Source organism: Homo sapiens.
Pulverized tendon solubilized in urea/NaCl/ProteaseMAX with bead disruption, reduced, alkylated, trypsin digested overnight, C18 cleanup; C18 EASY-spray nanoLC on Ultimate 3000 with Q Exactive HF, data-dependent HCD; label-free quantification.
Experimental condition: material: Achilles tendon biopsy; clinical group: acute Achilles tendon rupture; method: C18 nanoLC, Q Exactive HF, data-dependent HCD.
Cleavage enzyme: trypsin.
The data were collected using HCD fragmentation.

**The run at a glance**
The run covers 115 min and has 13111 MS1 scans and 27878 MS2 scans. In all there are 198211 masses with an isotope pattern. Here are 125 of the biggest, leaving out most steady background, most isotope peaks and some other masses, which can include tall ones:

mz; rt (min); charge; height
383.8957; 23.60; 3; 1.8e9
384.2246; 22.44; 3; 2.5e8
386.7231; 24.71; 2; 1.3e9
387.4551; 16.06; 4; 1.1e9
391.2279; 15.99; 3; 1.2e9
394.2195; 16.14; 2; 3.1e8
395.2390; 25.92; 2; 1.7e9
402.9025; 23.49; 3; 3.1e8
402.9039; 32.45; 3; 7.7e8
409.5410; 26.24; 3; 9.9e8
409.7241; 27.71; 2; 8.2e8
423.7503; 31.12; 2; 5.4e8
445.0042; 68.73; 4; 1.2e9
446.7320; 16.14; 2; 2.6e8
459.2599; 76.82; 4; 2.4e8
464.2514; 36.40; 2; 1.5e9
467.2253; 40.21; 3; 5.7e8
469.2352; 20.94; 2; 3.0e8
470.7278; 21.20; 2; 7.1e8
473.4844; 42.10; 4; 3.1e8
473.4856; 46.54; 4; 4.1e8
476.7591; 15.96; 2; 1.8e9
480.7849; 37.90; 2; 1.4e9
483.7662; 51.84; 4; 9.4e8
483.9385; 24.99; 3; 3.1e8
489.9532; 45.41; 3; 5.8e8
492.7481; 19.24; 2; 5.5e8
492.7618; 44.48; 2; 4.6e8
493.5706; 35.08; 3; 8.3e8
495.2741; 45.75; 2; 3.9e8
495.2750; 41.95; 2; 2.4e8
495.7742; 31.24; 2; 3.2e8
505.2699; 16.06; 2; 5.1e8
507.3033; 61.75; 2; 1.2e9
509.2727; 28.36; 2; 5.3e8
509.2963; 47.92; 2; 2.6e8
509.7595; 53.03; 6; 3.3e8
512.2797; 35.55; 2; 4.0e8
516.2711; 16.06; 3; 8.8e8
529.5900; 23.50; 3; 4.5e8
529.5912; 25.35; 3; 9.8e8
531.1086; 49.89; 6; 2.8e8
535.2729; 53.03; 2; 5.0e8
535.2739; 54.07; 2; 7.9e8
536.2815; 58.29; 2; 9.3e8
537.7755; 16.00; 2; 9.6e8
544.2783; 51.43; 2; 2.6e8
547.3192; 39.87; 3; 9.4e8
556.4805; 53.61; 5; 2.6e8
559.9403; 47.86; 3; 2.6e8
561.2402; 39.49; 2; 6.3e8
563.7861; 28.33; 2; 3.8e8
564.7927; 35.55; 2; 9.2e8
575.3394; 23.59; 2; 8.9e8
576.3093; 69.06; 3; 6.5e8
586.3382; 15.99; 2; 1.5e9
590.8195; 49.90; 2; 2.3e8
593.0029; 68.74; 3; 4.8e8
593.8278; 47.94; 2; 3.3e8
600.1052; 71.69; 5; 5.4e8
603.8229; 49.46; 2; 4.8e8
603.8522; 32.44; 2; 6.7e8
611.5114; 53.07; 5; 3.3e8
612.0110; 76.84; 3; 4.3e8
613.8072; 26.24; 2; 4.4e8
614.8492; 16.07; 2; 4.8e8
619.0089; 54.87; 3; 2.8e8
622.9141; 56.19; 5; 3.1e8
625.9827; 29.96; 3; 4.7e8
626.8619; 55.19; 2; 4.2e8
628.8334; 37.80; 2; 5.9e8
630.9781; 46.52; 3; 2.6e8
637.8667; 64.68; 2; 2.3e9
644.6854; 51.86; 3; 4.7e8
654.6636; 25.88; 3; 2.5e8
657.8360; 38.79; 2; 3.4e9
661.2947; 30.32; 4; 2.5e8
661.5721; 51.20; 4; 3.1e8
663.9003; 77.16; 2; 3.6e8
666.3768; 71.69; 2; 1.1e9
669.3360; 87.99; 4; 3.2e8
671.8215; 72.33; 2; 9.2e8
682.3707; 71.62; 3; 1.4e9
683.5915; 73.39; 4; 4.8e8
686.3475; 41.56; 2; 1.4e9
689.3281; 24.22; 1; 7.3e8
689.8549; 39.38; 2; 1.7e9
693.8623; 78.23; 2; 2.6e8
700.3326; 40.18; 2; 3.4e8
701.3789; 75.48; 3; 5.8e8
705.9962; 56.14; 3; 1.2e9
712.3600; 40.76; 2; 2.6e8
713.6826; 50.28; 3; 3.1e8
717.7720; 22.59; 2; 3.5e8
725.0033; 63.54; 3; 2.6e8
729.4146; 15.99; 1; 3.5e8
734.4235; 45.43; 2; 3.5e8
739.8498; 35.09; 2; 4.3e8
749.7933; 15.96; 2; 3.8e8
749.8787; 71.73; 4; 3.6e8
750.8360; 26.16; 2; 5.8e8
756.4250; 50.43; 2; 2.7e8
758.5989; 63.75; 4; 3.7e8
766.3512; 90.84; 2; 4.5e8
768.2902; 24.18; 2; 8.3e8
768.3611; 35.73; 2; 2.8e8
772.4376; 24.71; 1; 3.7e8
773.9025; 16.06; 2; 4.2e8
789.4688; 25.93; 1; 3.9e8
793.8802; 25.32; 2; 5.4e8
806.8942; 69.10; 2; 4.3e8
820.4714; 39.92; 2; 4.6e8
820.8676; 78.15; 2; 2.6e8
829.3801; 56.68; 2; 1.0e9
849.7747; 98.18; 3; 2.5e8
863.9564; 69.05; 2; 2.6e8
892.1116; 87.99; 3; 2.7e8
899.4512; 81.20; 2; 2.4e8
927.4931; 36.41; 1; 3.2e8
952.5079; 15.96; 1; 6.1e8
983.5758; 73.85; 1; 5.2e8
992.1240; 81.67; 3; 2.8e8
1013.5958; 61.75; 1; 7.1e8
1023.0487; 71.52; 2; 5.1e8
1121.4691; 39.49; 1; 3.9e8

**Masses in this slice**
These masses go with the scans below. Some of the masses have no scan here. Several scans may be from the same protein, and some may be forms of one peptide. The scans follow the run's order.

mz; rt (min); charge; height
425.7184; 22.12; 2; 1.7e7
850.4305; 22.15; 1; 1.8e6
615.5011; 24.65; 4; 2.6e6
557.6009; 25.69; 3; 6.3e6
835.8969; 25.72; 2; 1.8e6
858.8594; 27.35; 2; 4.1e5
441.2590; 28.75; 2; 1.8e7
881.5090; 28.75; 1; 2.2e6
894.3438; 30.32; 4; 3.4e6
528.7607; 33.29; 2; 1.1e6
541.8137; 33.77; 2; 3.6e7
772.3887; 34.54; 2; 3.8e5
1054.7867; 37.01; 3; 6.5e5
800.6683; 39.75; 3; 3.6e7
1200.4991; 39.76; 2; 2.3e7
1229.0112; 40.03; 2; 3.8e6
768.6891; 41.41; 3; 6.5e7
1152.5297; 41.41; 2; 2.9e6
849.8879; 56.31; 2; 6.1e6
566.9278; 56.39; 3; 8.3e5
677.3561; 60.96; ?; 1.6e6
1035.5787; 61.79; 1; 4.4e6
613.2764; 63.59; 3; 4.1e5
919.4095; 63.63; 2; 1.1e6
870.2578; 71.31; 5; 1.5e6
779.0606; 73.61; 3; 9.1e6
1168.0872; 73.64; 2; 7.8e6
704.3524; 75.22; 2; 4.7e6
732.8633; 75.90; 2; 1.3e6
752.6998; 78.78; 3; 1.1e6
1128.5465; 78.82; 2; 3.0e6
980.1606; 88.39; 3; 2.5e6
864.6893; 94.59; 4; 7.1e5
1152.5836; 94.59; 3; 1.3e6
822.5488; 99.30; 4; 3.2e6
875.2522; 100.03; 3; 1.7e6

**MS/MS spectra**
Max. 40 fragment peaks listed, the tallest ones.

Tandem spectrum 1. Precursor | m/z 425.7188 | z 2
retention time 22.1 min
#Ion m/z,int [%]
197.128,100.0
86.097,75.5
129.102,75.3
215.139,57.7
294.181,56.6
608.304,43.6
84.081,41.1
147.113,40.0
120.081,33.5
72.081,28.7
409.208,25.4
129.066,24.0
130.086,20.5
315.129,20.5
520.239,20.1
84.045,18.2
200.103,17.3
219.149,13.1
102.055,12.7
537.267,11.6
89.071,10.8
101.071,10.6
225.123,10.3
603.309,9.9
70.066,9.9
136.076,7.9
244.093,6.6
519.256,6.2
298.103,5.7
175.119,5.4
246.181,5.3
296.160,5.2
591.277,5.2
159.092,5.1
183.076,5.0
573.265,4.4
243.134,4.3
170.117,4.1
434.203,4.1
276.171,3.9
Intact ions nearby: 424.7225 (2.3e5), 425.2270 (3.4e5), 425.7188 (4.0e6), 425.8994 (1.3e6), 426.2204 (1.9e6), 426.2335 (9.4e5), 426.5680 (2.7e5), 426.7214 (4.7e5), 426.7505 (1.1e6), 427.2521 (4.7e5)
Peak identities:
- immonium L/I, 86.097
- y1-18, 129.102
- a2, 215.139
- y2, 294.181
- y5, 608.304
- immonium K-17, 84.081
- y1, 147.113
- immonium F, 120.081
- y3, 409.208
- y1-17, 130.086
- int AQD, 315.129
- y4-17, 520.239
- immonium E-18, 84.045
- int AQ, 200.103
- a1, 102.055
- y4, 537.267
- immonium Q, 101.071
- b2-18, 225.123
- int QD, 244.093
- y4-18, 519.256
- b3-18, 296.160
- y5-17, 591.277
- b2, 243.134
- y2-18, 276.171
Ranking:
* EIAQDFK	probable
Source protein: Histone H3.3 (H3-3A, P84243) (or a close relative)

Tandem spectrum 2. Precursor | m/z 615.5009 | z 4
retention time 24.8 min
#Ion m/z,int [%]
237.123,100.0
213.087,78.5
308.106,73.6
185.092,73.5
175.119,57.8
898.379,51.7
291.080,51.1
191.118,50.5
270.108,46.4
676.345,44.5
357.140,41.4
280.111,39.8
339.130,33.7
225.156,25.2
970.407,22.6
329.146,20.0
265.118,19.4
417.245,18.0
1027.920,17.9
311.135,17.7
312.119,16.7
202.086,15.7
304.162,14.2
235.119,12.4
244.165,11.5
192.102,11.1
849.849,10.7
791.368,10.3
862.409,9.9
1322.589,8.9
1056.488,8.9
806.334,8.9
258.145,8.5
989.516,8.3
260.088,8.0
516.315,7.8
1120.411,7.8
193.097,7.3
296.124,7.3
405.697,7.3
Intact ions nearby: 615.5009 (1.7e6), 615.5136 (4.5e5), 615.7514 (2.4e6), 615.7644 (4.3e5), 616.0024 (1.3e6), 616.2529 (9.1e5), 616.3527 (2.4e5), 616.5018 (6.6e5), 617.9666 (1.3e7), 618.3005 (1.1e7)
Peak identities:
- b2, 308.106
- y1, 175.119
- y14(2+), 898.379
- int PDG, 270.108
- y5, 676.345
- int PDGS, 357.140
- a2, 280.111
- y16(2+), 970.407
- int GSPS, 329.146
- y3, 417.245
- y17(2+), 1027.920
- y2, 304.162
- y13(2+), 849.849
- y6, 791.368
- y7, 862.409
- y10, 1322.589
- y8, 1056.488
- y12(2+), 806.334
- int DGS, 260.088
- y4, 516.315
Ranking:
* FC(cam)PDGSPSEC(cam)HEH(cam)ADC(cam)VLER	likely
* FC(cam)PDGSPSEC(cam)H(cam)EHADC(cam)VLER	unlikely
Localization is not certain.
Source protein: Cartilage oligomeric matrix protein (COMP, P49747), if the peptide is right

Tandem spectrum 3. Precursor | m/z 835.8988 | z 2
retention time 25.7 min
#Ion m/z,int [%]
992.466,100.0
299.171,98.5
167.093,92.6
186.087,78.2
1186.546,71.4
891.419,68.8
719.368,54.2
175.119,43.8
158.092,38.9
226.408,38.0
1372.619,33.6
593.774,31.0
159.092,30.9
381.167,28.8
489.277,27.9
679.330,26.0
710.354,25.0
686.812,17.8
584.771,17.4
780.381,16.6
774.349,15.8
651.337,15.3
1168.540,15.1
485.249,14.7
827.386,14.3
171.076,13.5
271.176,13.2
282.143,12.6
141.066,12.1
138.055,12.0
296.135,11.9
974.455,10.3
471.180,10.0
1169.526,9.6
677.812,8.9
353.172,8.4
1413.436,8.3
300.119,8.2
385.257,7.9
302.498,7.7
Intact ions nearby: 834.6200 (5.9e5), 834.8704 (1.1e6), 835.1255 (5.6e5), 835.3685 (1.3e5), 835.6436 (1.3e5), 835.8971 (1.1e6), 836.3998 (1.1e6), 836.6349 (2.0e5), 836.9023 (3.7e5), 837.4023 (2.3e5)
Peak identities:
- y9, 992.466
- b3, 299.171
- b2, 186.087
- y10, 1186.546
- y8, 891.419
- y6, 719.368
- y1, 175.119
- a2, 158.092
- y11, 1372.619
- y10(2+), 593.774
- immonium W, 159.092
- int WH(cam), 381.167
- y4, 489.277
- b5, 679.330
- y11(2+), 686.812
- y10-18(2+), 584.771
- b6, 780.381
- a5, 651.337
- y10-18, 1168.540
- b4, 485.249
- precursor-17(2+), 827.386
- a3, 271.176
- b3-17, 282.143
- int H(cam)T, 296.135
- y9-18, 974.455
- y10-17, 1169.526
- y11-18(2+), 677.812
- int WH(cam)-28, 353.172
Ranking:
* NALWH(cam)TGDTESQVR	probable
Source protein: Cartilage oligomeric matrix protein (COMP, P49747)

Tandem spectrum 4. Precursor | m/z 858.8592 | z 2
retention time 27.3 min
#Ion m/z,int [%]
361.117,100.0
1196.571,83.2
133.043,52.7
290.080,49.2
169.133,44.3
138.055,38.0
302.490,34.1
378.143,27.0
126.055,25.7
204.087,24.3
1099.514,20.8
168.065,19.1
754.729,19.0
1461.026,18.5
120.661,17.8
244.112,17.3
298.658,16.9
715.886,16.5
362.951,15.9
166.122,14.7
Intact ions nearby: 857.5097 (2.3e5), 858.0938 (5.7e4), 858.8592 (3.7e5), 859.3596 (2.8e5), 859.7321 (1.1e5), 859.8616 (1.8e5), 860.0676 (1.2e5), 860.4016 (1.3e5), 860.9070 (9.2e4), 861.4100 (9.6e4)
Peak identities:
- b3, 361.117
- y12, 1196.571
- a1, 133.043
- b2, 290.080
- y11, 1099.514
Ranking:
* C(cam)EAC(cam)PPGYSGPTHQGV	probable
Source protein: Cartilage oligomeric matrix protein (COMP, P49747)

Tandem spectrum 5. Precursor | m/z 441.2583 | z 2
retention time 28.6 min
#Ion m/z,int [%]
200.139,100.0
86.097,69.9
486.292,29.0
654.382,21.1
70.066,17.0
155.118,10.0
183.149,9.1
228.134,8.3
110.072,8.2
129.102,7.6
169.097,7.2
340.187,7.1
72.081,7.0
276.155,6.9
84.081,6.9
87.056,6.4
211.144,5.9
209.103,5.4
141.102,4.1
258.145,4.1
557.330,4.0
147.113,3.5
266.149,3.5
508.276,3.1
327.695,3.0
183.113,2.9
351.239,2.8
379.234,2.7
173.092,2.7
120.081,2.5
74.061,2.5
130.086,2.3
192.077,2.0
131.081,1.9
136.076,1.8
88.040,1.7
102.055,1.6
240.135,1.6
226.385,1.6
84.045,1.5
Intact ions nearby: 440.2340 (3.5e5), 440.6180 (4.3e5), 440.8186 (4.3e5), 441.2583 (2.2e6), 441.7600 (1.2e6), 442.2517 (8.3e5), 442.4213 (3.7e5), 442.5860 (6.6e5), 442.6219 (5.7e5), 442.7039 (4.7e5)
Peak identities:
- a2, 200.139
- immonium L/I, 86.097
- y6, 654.382
- immonium P, 70.066
- int IP-28, 183.149
- b2, 228.134
- y1-18, 129.102
- int AP, 169.097
- y2, 276.155
- immonium K-17, 84.081
- a1, 87.056
- int IP, 211.144
- int AP-28, 141.102
- y2-18, 258.145
- y5, 557.330
- y1, 147.113
- int PLAPE, 508.276
- y6(2+), 327.695
- int PLAP, 379.234
- y1-17, 130.086
- immonium E, 102.055
- immonium E-18, 84.045
Ranking:
* NIPLAPEK	probable
Source protein: AF4/FMR2 family member 2 (AFF2, P51816)

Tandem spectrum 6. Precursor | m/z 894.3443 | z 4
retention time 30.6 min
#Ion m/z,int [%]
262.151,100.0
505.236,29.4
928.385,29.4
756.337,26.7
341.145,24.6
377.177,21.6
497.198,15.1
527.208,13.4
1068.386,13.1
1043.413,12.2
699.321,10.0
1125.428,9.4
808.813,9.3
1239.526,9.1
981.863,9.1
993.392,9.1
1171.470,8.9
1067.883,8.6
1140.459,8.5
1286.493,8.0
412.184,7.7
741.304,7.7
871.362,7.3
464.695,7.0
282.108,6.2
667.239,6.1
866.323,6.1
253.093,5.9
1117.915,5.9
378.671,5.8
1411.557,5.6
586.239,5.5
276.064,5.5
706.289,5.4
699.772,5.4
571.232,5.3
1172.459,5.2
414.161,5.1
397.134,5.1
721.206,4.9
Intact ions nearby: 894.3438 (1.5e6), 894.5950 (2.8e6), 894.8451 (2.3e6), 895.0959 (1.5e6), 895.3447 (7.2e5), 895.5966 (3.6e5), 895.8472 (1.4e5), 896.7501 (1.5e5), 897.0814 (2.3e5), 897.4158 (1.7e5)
Peak identities:
- y2, 262.151
- y4, 505.236
- y8, 928.385
- y6, 756.337
- int PDQ, 341.145
- y3, 377.177
- int PDQAD, 527.208
- y19(2+) M+1, 1068.386
- y9, 1043.413
- y5, 699.321
- y14(2+), 808.813
- y17(2+), 981.863
- y10, 1171.470
- y19(2+), 1067.883
- y11, 1286.493
- int PDQA, 412.184
- y7, 871.362
- y8(2+), 464.695
- b3-17, 282.108
- y15(2+), 866.323
- int DH, 253.093
- y6(2+), 378.671
- y10(2+), 586.239
- int C(cam)D, 276.064
- b4, 414.161
- b4-17, 397.134
Ranking:
* SNPDQADVDHDFVGDAC(cam)DSDQDQDGDGH(cam)QDSR	possible
Source protein: Cartilage oligomeric matrix protein (COMP, P49747), if the peptide is right

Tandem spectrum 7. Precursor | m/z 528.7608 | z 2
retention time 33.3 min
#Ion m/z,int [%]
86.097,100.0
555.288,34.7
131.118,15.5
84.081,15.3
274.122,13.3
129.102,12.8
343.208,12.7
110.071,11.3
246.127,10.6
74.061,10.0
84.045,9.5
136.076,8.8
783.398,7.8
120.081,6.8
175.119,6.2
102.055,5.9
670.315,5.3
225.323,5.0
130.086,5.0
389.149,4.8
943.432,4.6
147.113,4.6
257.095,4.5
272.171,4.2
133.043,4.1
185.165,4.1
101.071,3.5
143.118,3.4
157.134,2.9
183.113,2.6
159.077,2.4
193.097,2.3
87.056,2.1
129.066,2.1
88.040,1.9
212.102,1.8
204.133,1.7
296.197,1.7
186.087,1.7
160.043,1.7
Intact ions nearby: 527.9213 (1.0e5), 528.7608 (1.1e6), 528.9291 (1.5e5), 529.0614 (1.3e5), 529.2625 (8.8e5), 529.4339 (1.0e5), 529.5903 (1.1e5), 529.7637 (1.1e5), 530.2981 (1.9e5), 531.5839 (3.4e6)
Peak identities:
- immonium L/I, 86.097
- y5, 555.288
- b2, 274.122
- y3, 343.208
- a2, 246.127
- y7, 783.398
- y1, 175.119
- y6, 670.315
- int C(cam)LD, 389.149
- y8, 943.432
- y2, 272.171
- immonium C(cam), 133.043
- immonium D, 88.040
Ranking:
* IC(cam)LDPDAPR	confident
Source protein: Platelet basic protein (PPBP, P02775)

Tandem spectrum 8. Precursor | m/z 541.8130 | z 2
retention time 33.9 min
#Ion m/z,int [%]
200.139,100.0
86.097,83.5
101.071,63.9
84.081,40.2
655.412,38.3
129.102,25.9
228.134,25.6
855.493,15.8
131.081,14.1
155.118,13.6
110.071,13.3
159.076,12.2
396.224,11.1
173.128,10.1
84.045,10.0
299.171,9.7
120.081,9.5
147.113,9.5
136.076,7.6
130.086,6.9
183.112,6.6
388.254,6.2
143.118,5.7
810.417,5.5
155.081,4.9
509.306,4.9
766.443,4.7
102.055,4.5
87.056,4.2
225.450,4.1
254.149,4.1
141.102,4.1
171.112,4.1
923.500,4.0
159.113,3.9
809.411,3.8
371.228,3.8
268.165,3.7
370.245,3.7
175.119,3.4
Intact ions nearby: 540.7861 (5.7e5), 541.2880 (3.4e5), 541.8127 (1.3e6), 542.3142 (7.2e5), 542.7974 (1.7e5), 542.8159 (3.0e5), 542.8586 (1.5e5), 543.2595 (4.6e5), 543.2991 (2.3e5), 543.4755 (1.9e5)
Peak identities:
- a2, 200.139
- immonium L/I, 86.097
- a1, 101.071
- immonium K-17, 84.081
- y6, 655.412
- y1-18, 129.102
- b2, 228.134
- y8, 855.493
- int PGIQ, 396.224
- immonium E-18, 84.045
- b3, 299.171
- y1, 147.113
- y1-17, 130.086
- y3, 388.254
- int VA-28, 143.118
- int PG, 155.081
- int PGIQL, 509.306
- y7-18, 766.443
- immonium E, 102.055
- int VA, 171.112
- y3-17, 371.228
- int PGI, 268.165
- y3-18, 370.245
Ranking:
* (cam)-AVAEPGIQLK	likely
Source protein: Cartilage oligomeric matrix protein (COMP, P49747) (or a close relative), if the peptide is right

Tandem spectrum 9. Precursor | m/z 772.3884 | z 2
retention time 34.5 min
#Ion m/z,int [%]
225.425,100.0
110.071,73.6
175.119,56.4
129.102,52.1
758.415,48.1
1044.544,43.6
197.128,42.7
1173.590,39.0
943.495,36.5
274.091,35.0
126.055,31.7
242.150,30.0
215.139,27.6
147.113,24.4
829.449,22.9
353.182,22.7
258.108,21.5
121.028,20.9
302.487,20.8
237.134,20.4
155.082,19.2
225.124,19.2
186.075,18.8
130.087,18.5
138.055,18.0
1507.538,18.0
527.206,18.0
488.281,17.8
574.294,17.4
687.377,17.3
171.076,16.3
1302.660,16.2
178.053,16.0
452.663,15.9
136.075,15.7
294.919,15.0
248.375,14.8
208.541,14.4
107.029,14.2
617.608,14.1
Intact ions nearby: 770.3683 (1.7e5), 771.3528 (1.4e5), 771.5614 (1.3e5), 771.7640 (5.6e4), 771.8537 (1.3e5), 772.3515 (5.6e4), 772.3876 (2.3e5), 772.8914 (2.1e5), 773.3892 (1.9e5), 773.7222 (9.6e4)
Peak identities:
- y1, 175.119
- y6, 758.415
- y9, 1044.544
- y10, 1173.590
- y8, 943.495
- a2, 215.139
- y7, 829.449
- b3-18, 353.182
- b2-18, 225.124
- y4, 574.294
- y5, 687.377
Ranking:
* ELQETNAALQD(cam)VR	likely
Source protein: Cartilage oligomeric matrix protein (COMP, P49747), if the peptide is right

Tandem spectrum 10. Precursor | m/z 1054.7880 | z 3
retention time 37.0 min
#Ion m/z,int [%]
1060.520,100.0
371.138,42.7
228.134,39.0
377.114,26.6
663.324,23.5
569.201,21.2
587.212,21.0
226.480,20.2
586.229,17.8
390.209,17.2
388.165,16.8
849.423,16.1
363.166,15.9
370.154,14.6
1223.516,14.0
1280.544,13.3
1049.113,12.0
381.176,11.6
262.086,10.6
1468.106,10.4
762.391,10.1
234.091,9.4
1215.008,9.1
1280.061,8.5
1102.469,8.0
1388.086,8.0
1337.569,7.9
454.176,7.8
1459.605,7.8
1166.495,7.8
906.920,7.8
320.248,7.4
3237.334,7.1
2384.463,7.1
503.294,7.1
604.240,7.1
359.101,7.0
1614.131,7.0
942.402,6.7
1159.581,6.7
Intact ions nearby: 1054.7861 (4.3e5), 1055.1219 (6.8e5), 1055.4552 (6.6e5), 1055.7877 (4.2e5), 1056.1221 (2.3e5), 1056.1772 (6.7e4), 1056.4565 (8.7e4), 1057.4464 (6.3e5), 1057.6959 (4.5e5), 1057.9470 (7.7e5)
Peak identities:
- y9, 1060.520
- b3-17, 371.138
- b2, 228.134
- int C(cam)TD, 377.114
- y5, 663.324
- b5-17, 587.212
- b5-18, 586.229
- y3, 390.209
- b3, 388.165
- y7, 849.423
- b3-18, 370.154
- y20(2+), 1223.516
- precursor-17(3+), 1049.113
- int C(cam)T, 262.086
- y24(2+), 1468.106
- y6, 762.391
- int C(cam)T-28, 234.091
- y20-17(2+), 1215.008
- y21(2+), 1280.061
- y23(2+), 1388.086
- y22(2+), 1337.569
- y24-17(2+), 1459.605
- y19(2+), 1166.495
- y15(2+), 906.920
- y4, 503.294
- b5, 604.240
- int C(cam)TD-18, 359.101
- b8-18, 942.402
- y10, 1159.581
Ranking:
* QVC(cam)TDINEC(cam)ETGQH(cam)NC(cam)VPNSVC(cam)INTR	likely
Source protein: Cartilage oligomeric matrix protein (COMP, P49747), if the peptide is right

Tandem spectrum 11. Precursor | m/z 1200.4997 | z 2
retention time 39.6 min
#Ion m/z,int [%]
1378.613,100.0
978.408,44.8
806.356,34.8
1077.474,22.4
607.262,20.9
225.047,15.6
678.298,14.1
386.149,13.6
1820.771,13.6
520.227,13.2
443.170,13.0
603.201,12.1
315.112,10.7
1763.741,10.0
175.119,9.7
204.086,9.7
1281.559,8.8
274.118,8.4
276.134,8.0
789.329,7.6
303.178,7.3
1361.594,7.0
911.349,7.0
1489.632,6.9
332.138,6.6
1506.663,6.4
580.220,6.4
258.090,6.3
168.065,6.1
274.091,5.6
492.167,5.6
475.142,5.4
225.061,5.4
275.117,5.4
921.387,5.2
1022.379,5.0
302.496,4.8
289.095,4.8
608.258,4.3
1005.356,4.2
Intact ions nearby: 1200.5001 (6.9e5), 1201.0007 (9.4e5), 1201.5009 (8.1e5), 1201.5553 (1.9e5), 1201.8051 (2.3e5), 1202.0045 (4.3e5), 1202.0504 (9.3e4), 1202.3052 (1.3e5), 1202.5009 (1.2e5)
Peak identities:
- y13, 1378.613
- y9, 978.408
- y7, 806.356
- y10, 1077.474
- y5, 607.262
- y6, 678.298
- int PC(cam)Q, 386.149
- y17, 1820.771
- y4, 520.227
- int QC(cam)GP, 443.170
- int C(cam)GP, 315.112
- y16, 1763.741
- y1, 175.119
- y12, 1281.559
- b3-18, 274.118
- int FQ, 276.134
- y7-17, 789.329
- y2, 303.178
- y13-17, 1361.594
- y14-17, 1489.632
- y14, 1506.663
- b5, 580.220
- int PC(cam), 258.090
- int C(cam)GPC(cam), 475.142
- y8, 921.387
- b9, 1022.379
- int QC(cam), 289.095
- b9-17, 1005.356
Ranking:
* GSFQC(cam)GPC(cam)QPGFVGDQASGC(cam)QR	confident
Source protein: Cartilage oligomeric matrix protein (COMP, P49747)

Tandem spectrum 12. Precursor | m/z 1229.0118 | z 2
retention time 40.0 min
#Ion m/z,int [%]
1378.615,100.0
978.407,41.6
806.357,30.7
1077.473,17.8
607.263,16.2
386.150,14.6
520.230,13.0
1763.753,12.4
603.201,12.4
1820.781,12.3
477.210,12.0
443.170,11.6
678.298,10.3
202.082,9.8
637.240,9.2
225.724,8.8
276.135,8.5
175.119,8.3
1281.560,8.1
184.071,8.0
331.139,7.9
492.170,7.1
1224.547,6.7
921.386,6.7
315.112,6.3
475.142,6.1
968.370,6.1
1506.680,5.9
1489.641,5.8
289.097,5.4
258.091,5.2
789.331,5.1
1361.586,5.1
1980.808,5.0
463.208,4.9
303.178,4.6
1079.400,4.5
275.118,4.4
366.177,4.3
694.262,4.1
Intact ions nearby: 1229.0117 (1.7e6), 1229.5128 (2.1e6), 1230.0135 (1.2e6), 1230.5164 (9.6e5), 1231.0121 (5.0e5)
Relative to scan 11, this peptide measures about 57.02 Da heavier. Recurring here: that scan's y8, y9, y10, y12, y13, y14, y16 and y17. Shifted by that mass: scan 11's b5 to 637.240, b9 to 1079.400.
Peak identities:
- y13, 1378.615
- y9, 978.407
- y7, 806.357
- y10, 1077.473
- y5, 607.263
- int PC(cam)Q, 386.150
- y4, 520.230
- y16, 1763.753
- y17, 1820.781
- b4, 477.210
- int QC(cam)GP, 443.170
- y6, 678.298
- b2, 202.082
- b5, 637.240
- int FQ, 276.135
- y1, 175.119
- y12, 1281.560
- b2-18, 184.071
- b3-18, 331.139
- y11, 1224.547
- y8, 921.386
- int C(cam)GP, 315.112
- int C(cam)GPC(cam), 475.142
- y14, 1506.680
- y14-17, 1489.641
- int QC(cam), 289.097
- int PC(cam), 258.091
- y7-17, 789.331
- y13-17, 1361.586
- y18, 1980.808
- y3, 463.208
- y2, 303.178
- b9, 1079.400
- b6, 694.262
Ranking:
* (cam)-GSFQC(cam)GPC(cam)QPGFVGDQASGC(cam)QR	likely
Source protein: Cartilage oligomeric matrix protein (COMP, P49747), if the peptide is right

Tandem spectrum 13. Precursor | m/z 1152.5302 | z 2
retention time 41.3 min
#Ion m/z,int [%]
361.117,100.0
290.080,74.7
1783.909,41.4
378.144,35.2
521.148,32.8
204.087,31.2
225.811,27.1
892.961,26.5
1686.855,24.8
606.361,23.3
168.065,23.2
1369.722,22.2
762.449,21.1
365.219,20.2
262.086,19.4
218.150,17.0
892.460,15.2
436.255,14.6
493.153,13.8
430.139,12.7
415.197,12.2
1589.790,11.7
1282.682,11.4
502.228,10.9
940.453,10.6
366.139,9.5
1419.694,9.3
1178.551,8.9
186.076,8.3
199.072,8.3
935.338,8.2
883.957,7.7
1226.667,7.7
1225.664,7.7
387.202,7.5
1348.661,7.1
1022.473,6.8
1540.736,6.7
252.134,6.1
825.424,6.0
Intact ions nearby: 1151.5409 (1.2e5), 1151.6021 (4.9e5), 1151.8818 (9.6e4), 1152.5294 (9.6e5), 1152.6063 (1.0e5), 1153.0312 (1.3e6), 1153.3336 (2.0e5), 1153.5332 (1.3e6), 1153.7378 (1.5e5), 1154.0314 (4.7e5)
Relative to scan 4, this peptide measures about 587.34 Da heavier. The peaks in common include scan 4's b2 and b3. Moved by the same mass: scan 4's y11 to 1686.855 (y17 here), y12 to 1783.909 (y18 here).
Peak identities:
- b3, 361.117
- b2, 290.080
- y18, 1783.909
- b4, 521.148
- y18(2+) M+1, 892.961
- y17, 1686.855
- y6, 606.361
- y14, 1369.722
- y8, 762.449
- y3, 365.219
- a2, 262.086
- y2, 218.150
- y18(2+), 892.460
- y4, 436.255
- a4, 493.153
- int PPGY, 415.197
- y13, 1282.682
- int PPGYS, 502.228
- b8, 935.338
- y12 M+1, 1226.667
- y12, 1225.664
- int PPG, 252.134
Ranking:
* C(cam)EAC(cam)PPGYSGPTHQGVGLAFAK	confident
Source protein: Cartilage oligomeric matrix protein (COMP, P49747)

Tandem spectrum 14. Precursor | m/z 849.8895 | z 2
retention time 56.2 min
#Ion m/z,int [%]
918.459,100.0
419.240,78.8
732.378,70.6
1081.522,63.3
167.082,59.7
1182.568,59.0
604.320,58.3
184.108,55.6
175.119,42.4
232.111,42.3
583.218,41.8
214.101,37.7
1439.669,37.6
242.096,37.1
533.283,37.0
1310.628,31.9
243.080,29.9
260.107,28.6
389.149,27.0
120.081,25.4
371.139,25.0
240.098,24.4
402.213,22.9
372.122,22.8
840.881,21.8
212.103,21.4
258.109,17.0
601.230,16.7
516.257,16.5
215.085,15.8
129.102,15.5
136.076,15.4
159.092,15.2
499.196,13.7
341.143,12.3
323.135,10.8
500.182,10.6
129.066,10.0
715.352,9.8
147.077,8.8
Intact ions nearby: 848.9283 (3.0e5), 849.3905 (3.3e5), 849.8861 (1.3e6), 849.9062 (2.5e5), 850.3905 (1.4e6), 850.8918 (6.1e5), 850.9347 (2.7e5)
Peak identities:
- y7, 918.459
- y3, 419.240
- y6, 732.378
- y8, 1081.522
- y9, 1182.568
- y5, 604.320
- int NP-28, 184.108
- y1, 175.119
- a2, 232.111
- y11, 1439.669
- b2-18, 242.096
- y4, 533.283
- y10, 1310.628
- b2-17, 243.080
- b2, 260.107
- b3, 389.149
- immonium F, 120.081
- b3-18, 371.139
- int EQ-18, 240.098
- y3-17, 402.213
- b3-17, 372.122
- precursor-18(2+), 840.881
- int NP, 212.103
- int EQ, 258.109
- b5-17, 601.230
- y4-17, 516.257
- immonium Y, 136.076
- immonium W, 159.092
- b4-18, 499.196
- b4-17, 500.182
- y6-17, 715.352
Ranking:
* QMEQTYWQANPFR	confident
Source protein: Cartilage oligomeric matrix protein (COMP, P49747)

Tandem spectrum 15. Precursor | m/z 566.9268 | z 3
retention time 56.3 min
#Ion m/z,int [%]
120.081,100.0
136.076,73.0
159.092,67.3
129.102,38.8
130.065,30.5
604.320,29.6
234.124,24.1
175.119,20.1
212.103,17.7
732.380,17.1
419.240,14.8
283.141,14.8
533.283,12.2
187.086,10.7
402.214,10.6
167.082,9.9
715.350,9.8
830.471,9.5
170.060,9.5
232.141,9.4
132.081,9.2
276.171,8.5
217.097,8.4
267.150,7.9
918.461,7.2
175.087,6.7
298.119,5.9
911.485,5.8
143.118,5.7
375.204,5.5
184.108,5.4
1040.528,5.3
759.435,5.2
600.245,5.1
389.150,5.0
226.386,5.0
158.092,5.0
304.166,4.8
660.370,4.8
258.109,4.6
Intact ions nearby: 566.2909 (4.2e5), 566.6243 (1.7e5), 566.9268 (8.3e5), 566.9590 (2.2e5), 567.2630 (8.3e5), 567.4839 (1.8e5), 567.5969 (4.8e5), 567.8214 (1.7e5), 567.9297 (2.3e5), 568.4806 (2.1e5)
The same neutral mass as scan 14, at another charge and at about the same time. Recurring here: scan 14's b3, y1, y3, y4, y5, y6 and y7.
Peak identities:
- immonium F, 120.081
- immonium Y, 136.076
- immonium W, 159.092
- y5, 604.320
- y1, 175.119
- int NP, 212.103
- y6, 732.380
- y3, 419.240
- int ANP, 283.141
- y4, 533.283
- y3-17, 402.214
- y6-17, 715.350
- y7, 918.461
- int NP-28, 184.108
- b5-18, 600.245
- b3, 389.150
- y1-17, 158.092
- int EQ, 258.109
Ranking:
* QMEQTYWQANPFR	confident
Source protein: Cartilage oligomeric matrix protein (COMP, P49747)

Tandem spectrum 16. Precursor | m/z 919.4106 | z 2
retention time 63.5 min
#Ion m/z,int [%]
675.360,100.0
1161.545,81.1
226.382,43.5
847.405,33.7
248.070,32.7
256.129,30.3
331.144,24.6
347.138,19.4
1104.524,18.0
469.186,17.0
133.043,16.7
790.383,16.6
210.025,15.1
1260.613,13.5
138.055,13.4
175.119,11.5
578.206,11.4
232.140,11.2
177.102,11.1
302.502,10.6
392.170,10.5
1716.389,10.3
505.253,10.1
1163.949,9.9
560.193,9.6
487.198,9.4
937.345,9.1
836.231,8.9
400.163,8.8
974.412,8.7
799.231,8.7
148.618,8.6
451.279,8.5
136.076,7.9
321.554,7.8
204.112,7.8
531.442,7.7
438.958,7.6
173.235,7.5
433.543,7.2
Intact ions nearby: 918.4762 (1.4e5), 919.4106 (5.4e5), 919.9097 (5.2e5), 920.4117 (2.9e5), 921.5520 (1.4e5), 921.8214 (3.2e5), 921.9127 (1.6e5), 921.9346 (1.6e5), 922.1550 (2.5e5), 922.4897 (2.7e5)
Peak identities:
- y6, 675.360
- y11, 1161.545
- y8, 847.405
- b2, 248.070
- int VC(cam)A, 331.144
- b3, 347.138
- y10, 1104.524
- immonium C(cam), 133.043
- y7, 790.383
- y12, 1260.613
- y1, 175.119
- b5, 578.206
- y2, 232.140
- y3, 392.170
- y4, 505.253
- b5-18, 560.193
Ranking:
* SC(cam)VC(cam)AVGWAGN(deam)GILC(cam)GR	confident
Source protein: Cartilage oligomeric matrix protein (COMP, P49747)

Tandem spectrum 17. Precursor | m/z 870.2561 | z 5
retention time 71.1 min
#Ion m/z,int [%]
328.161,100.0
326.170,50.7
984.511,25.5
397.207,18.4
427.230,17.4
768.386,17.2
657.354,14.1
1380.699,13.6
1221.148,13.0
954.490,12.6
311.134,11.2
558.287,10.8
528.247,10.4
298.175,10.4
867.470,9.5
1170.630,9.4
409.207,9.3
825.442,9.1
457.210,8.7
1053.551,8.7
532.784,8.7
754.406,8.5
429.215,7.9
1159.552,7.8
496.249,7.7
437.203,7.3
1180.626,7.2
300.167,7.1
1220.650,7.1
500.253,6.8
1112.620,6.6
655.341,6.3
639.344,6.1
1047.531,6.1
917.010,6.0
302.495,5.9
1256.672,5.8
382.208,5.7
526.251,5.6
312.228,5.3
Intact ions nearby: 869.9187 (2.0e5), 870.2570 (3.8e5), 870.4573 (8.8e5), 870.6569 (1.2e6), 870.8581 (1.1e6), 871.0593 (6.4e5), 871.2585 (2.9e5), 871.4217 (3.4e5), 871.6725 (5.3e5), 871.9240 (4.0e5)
Peak identities:
- b3, 328.161
- int EPV, 326.170
- b9, 984.511
- int EPVA, 397.207
- b4, 427.230
- b13, 1380.699
- y22(2+) M+1, 1221.148
- b3-17, 311.134
- int PDIMA, 528.247
- int PDIM, 457.210
- y9(2+), 532.784
- b5-18, 496.249
- b11, 1180.626
- a3, 300.167
- y22(2+), 1220.650
- y20(2+), 1112.620
- y9-17, 1047.531
Ranking:
* NNVVSVNKEPVAEPDIMATN(deam)GVVHVITNVLQPPANRPQER	unlikely
* NNVVSVNKEPVAEPDIMATNGVVHVITN(deam)VLQPPANRPQER	unlikely
Localization is not certain.
Source protein: Transforming growth factor-beta-induced protein ig-h3 (TGFBI, Q15582), if the peptide is right

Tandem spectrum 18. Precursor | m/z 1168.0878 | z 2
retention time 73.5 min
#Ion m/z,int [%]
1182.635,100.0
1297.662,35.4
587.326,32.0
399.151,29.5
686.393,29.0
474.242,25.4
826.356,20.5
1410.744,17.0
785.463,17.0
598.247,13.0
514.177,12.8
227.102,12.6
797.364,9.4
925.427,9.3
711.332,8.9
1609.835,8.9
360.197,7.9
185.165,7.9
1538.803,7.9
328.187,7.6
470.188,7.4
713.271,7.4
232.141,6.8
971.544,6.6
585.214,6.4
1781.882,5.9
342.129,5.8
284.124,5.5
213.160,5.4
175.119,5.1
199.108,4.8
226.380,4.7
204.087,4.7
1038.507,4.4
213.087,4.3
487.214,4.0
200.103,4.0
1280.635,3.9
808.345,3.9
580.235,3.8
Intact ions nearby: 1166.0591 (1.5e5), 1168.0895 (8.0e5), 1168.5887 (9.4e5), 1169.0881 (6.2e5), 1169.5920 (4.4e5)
Peak identities:
- y10, 1182.635
- y11, 1297.662
- y5, 587.326
- int DPEG, 399.151
- y6, 686.393
- y4, 474.242
- y12, 1410.744
- y7, 785.463
- int PEGDAQ, 598.247
- int PE, 227.102
- b8, 797.364
- b9, 925.427
- y14, 1609.835
- y3, 360.197
- a2, 185.165
- y13, 1538.803
- b3, 328.187
- int PEGDA, 470.188
- y2, 232.141
- y8, 971.544
- y16, 1781.882
- int DPE, 342.129
- int PEG, 284.124
- b2, 213.160
- y1, 175.119
- int PE-28, 199.108
- b10, 1038.507
- int DP, 213.087
- int AQ, 200.103
- y11-17, 1280.635
Ranking:
* VLDPEGDAQIDPNWVVLNQGR	confident
Source protein: Cartilage oligomeric matrix protein (COMP, P49747)

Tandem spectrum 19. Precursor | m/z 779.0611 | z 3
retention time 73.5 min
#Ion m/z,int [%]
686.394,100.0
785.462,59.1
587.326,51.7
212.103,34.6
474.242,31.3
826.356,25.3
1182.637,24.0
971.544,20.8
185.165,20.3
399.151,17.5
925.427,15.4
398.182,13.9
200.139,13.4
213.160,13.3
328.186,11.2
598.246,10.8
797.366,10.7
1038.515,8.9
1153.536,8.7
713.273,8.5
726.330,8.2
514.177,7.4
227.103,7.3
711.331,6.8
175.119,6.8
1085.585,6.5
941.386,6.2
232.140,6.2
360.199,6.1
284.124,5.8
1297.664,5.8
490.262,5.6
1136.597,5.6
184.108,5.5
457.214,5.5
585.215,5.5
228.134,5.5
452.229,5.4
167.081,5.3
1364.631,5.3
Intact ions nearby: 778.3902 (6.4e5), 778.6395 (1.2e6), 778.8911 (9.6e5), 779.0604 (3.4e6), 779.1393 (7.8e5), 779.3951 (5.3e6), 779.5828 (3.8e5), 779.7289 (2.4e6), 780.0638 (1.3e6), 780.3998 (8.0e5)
The same neutral mass as scan 18, in a different charge state and at about the same time. Recurring here: scan 18's y3, y4, y5, y6, y7, y8, y10 and y11.
Peak identities:
- y6, 686.394
- y7, 785.462
- y5, 587.326
- int PN, 212.103
- y4, 474.242
- y10, 1182.637
- y8, 971.544
- a2, 185.165
- int DPEG, 399.151
- b9, 925.427
- int PNW, 398.182
- int LN-28, 200.139
- b2, 213.160
- b3, 328.186
- int PEGDAQ, 598.246
- b8, 797.366
- b10, 1038.515
- b11, 1153.536
- b7, 726.330
- int PE, 227.103
- y1, 175.119
- y9, 1085.585
- y2, 232.140
- y3, 360.199
- int PEG, 284.124
- y11, 1297.664
- int PN-28, 184.108
- y4-17, 457.214
- int LN, 228.134
- b13, 1364.631
Ranking:
* VLDPEGDAQIDPNWVVLNQGR	confident
Source protein: Cartilage oligomeric matrix protein (COMP, P49747)

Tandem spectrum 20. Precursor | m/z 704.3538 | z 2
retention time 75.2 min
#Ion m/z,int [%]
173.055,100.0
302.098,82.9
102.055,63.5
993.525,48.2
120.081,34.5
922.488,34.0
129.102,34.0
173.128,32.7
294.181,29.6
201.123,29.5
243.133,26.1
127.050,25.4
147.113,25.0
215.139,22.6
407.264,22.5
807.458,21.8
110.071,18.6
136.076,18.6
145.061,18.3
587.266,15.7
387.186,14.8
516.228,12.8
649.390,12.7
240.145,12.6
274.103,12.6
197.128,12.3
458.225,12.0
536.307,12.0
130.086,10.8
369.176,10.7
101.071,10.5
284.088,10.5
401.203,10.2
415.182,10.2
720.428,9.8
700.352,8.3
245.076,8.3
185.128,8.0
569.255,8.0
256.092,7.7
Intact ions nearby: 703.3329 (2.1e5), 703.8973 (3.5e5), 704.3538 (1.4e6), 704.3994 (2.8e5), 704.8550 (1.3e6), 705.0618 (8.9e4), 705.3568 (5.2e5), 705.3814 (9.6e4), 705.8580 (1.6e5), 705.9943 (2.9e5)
Peak identities:
- b2, 173.055
- b3, 302.098
- immonium E, 102.055
- y9, 993.525
- immonium F, 120.081
- y8, 922.488
- y1-18, 129.102
- y2, 294.181
- int EL, 243.133
- y1, 147.113
- int EL-28, 215.139
- y3, 407.264
- y7, 807.458
- a2, 145.061
- a4, 387.186
- y5, 649.390
- a3, 274.103
- y4, 536.307
- y1-17, 130.086
- b3-18, 284.088
- int SALE, 401.203
- b4, 415.182
- y6, 720.428
- int DE, 245.076
- int LA, 185.128
Ranking:
* GDELADSALEIFK	confident
Source protein: Transforming growth factor-beta-induced protein ig-h3 (TGFBI, Q15582)

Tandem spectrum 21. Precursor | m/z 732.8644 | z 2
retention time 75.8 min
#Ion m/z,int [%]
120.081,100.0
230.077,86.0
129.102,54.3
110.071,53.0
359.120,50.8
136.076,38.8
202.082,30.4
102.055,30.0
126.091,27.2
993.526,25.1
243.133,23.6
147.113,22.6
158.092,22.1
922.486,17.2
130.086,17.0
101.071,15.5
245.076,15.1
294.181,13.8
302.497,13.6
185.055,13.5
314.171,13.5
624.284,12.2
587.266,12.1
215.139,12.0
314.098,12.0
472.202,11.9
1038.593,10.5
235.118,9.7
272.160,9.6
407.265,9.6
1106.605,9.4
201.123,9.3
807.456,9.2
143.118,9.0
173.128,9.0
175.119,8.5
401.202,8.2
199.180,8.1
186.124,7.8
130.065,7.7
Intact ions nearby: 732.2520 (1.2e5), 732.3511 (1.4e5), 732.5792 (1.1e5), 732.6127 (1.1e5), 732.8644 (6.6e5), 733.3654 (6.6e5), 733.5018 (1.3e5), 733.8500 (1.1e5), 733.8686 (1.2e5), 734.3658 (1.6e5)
Compared with scan 20, the neutral mass is about 57.02 Da heavier. Shared peaks include scan 20's y1, y2, y3, y7, y8 and y9. Moved by the same mass: that scan's b2 to 230.077, b3 to 359.120, b4 to 472.202.
Peak identities:
- immonium F, 120.081
- b2, 230.077
- y1-18, 129.102
- b3, 359.120
- a2, 202.082
- immonium E, 102.055
- y9, 993.526
- int EL, 243.133
- y1, 147.113
- y8, 922.486
- y1-17, 130.086
- int DE, 245.076
- y2, 294.181
- int ELA, 314.171
- int EL-28, 215.139
- b4, 472.202
- int SAL, 272.160
- y3, 407.265
- y10, 1106.605
- y7, 807.456
- int SALE, 401.202
Ranking:
* (cam)-GDELADSALEIFK	likely
Source protein: Transforming growth factor-beta-induced protein ig-h3 (TGFBI, Q15582), if the peptide is right

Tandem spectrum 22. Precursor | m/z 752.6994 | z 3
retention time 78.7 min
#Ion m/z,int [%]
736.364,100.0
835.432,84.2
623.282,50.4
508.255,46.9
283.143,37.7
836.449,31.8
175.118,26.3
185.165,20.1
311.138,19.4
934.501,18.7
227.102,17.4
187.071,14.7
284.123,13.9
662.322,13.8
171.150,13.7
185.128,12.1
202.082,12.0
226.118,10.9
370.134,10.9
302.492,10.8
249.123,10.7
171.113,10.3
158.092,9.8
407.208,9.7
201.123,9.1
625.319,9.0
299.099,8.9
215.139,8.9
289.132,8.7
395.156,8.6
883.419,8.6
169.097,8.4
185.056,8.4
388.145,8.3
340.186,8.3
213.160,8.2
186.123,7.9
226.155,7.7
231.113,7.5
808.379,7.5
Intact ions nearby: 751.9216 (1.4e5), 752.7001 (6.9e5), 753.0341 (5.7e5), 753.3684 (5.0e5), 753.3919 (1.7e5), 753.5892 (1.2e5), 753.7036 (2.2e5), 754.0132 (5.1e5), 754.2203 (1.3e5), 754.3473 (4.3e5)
Peak identities:
- y6, 736.364
- y7, 835.432
- y5, 623.282
- y4, 508.255
- a2, 283.143
- y1, 175.118
- int LV-28, 185.165
- b2, 311.138
- y8, 934.501
- int PE, 227.102
- int EG, 187.071
- int EGP, 284.123
- int SN, 202.082
- int VA, 171.113
- y1-17, 158.092
- y3, 407.208
- int PELVAD, 625.319
- y2-17, 289.132
- int ADSN, 388.145
- int PEL, 340.186
- int LV, 213.160
Ranking:
* FYEGPELVADSNVVLDTTMR	probable
Source protein: Cartilage oligomeric matrix protein (COMP, P49747)

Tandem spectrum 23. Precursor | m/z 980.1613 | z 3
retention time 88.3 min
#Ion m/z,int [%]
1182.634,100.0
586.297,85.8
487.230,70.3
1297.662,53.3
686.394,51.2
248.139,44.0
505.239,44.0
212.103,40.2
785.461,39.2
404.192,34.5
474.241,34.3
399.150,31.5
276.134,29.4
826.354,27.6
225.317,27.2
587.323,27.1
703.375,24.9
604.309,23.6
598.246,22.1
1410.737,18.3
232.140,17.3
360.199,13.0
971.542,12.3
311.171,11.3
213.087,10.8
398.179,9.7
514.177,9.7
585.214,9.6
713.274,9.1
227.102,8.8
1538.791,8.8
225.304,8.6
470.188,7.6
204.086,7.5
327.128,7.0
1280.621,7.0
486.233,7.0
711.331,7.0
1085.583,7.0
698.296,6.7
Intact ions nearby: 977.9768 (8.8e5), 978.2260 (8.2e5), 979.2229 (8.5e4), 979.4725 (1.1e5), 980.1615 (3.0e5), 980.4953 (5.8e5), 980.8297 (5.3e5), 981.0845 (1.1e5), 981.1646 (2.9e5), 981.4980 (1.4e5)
Relative to scan 19, the neutral mass is about 603.30 Da heavier. The peaks in common include scan 19's y4, y5, y6, y7, y8, y9, y10 and y11.
Peak identities:
- y10, 1182.634
- b5-18, 586.297
- b4-18, 487.230
- y11, 1297.662
- y6, 686.394
- a2, 248.139
- b4, 505.239
- int PN, 212.103
- y7, 785.461
- b3, 404.192
- y4, 474.241
- int DPEG, 399.150
- b2, 276.134
- y5, 587.323
- b6, 703.375
- b5, 604.309
- int PEGDAQ, 598.246
- y12, 1410.737
- y2, 232.140
- y3, 360.199
- y8, 971.542
- int DP, 213.087
- int PNW, 398.179
- int PE, 227.102
- y13, 1538.791
- int PEGDA, 470.188
- int DPN, 327.128
- y9, 1085.583
Ranking:
* (cam)-AFQTVVLDPEGDAQIDPNWVVLNQGR	likely
Source protein: Cartilage oligomeric matrix protein (COMP, P49747), if the peptide is right

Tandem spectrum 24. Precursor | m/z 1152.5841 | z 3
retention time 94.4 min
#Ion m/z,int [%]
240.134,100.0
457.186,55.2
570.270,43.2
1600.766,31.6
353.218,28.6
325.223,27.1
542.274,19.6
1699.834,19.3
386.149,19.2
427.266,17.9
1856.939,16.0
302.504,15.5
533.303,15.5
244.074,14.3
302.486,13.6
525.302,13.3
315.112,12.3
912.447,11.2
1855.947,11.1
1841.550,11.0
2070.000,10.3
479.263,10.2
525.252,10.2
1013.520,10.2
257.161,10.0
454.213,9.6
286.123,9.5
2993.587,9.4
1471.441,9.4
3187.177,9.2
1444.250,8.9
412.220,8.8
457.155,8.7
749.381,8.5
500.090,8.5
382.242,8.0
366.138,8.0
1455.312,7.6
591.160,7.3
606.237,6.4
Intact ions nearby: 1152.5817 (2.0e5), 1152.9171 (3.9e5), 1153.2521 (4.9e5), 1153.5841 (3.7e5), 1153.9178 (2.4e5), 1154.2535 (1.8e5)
Peak identities:
- int PAA, 240.134
- b5, 457.186
- b6, 570.270
- y14, 1600.766
- int PAAL, 353.218
- a6, 542.274
- y15, 1699.834
- b4, 386.149
- b18 M+1, 1856.939
- y4, 533.303
- int PLSNL, 525.302
- b3, 315.112
- y7, 912.447
- b18, 1855.947
- int PLSN, 412.220
- y6, 749.381
Ranking:
* GC(cam)PAALPLSNLYETLGVVGSTTTQLYTDRTEK	probable
Source protein: Transforming growth factor-beta-induced protein ig-h3 (TGFBI, Q15582)

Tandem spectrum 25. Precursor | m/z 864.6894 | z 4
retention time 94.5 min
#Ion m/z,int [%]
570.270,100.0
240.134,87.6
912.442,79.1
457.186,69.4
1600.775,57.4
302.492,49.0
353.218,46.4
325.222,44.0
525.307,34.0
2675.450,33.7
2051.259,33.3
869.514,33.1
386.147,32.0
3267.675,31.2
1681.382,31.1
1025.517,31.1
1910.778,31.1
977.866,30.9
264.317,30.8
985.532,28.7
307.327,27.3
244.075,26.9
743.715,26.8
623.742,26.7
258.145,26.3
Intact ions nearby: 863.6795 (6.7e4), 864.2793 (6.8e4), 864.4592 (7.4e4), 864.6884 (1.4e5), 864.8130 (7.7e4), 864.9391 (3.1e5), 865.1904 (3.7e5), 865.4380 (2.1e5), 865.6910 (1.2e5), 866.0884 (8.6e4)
The same neutral mass as scan 24, at another charge and at about the same time. The peaks in common include that scan's b4, b5, b6 and y7.
Peak identities:
- b6, 570.270
- int PAA, 240.134
- y7, 912.442
- b5, 457.186
- b15, 1600.775
- int PAAL, 353.218
- b4, 386.147
- y8, 1025.517
- y2-18, 258.145
Ranking:
* GC(cam)PAALPLSNLYETLGVVGSTTTQLYTDRTEK	possible
Source protein: Transforming growth factor-beta-induced protein ig-h3 (TGFBI, Q15582), if the peptide is right

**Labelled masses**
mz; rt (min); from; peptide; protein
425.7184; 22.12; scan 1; EIAQDFK; H3-3A (or a close relative)
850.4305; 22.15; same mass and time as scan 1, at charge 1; EIAQDFK; H3-3A (or a close relative)
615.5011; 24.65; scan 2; FC(cam)PDGSPSEC(cam)HEH(cam)ADC(cam)VLER (uncertain); COMP, if the peptide is right
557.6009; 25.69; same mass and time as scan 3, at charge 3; NALWH(cam)TGDTESQVR; COMP
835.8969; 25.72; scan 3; NALWH(cam)TGDTESQVR; COMP
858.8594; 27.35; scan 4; C(cam)EAC(cam)PPGYSGPTHQGV; COMP
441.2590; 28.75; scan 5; NIPLAPEK; AFF2
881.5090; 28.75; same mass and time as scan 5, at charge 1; NIPLAPEK; AFF2
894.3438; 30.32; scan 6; SNPDQADVDHDFVGDAC(cam)DSDQDQDGDGH(cam)QDSR (only a guess); COMP, if the peptide is right
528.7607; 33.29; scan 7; IC(cam)LDPDAPR; PPBP
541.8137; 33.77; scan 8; (cam)-AVAEPGIQLK (uncertain); COMP (or a close relative), if the peptide is right
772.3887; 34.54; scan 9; ELQETNAALQD(cam)VR (uncertain); COMP, if the peptide is right
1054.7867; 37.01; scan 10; QVC(cam)TDINEC(cam)ETGQH(cam)NC(cam)VPNSVC(cam)INTR (uncertain); COMP, if the peptide is right
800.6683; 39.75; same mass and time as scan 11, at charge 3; GSFQC(cam)GPC(cam)QPGFVGDQASGC(cam)QR; COMP
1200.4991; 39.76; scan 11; GSFQC(cam)GPC(cam)QPGFVGDQASGC(cam)QR; COMP
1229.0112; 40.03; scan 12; (cam)-GSFQC(cam)GPC(cam)QPGFVGDQASGC(cam)QR (uncertain); COMP, if the peptide is right
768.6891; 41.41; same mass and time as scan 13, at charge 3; C(cam)EAC(cam)PPGYSGPTHQGVGLAFAK; COMP
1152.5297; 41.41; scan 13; C(cam)EAC(cam)PPGYSGPTHQGVGLAFAK; COMP
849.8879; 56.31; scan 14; QMEQTYWQANPFR; COMP
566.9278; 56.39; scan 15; QMEQTYWQANPFR; COMP
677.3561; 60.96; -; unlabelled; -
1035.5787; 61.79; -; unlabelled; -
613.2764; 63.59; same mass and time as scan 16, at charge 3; SC(cam)VC(cam)AVGWAGN(deam)GILC(cam)GR; COMP
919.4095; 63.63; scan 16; SC(cam)VC(cam)AVGWAGN(deam)GILC(cam)GR; COMP
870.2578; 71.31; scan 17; NNVVSVNKEPVAEPDIMATN(deam)GVVHVITNVLQPPANRPQER (only a guess); TGFBI, if the peptide is right
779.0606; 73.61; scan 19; VLDPEGDAQIDPNWVVLNQGR; COMP
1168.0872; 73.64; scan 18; VLDPEGDAQIDPNWVVLNQGR; COMP
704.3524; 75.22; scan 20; GDELADSALEIFK; TGFBI
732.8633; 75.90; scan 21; (cam)-GDELADSALEIFK (uncertain); TGFBI, if the peptide is right
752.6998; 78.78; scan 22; FYEGPELVADSNVVLDTTMR; COMP
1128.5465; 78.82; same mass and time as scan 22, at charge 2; FYEGPELVADSNVVLDTTMR; COMP
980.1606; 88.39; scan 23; (cam)-AFQTVVLDPEGDAQIDPNWVVLNQGR (uncertain); COMP, if the peptide is right
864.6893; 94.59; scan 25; GC(cam)PAALPLSNLYETLGVVGSTTTQLYTDRTEK (uncertain); TGFBI, if the peptide is right
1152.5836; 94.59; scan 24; GC(cam)PAALPLSNLYETLGVVGSTTTQLYTDRTEK; TGFBI
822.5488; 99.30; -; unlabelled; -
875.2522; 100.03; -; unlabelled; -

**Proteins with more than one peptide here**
- Scans 3, 4, 11, 13, 14, 15, 16, 18, 19 and 22: 8 peptides of Cartilage oligomeric matrix protein (COMP, P49747). These scans cover residues 151-172, 202-223, 252-268, 538-558, 616-628, 652-665 and 699-718 of its 757 residues. Scans 2, 6, 8, 9, 10, 12 and 23 may belong here too.
- Scans 20 and 24: 2 peptides of Transforming growth factor-beta-induced protein ig-h3 (TGFBI, Q15582). These scans cover residues 96-127 and 643-655 of its 683 residues. Scans 17, 21 and 25 may belong here too.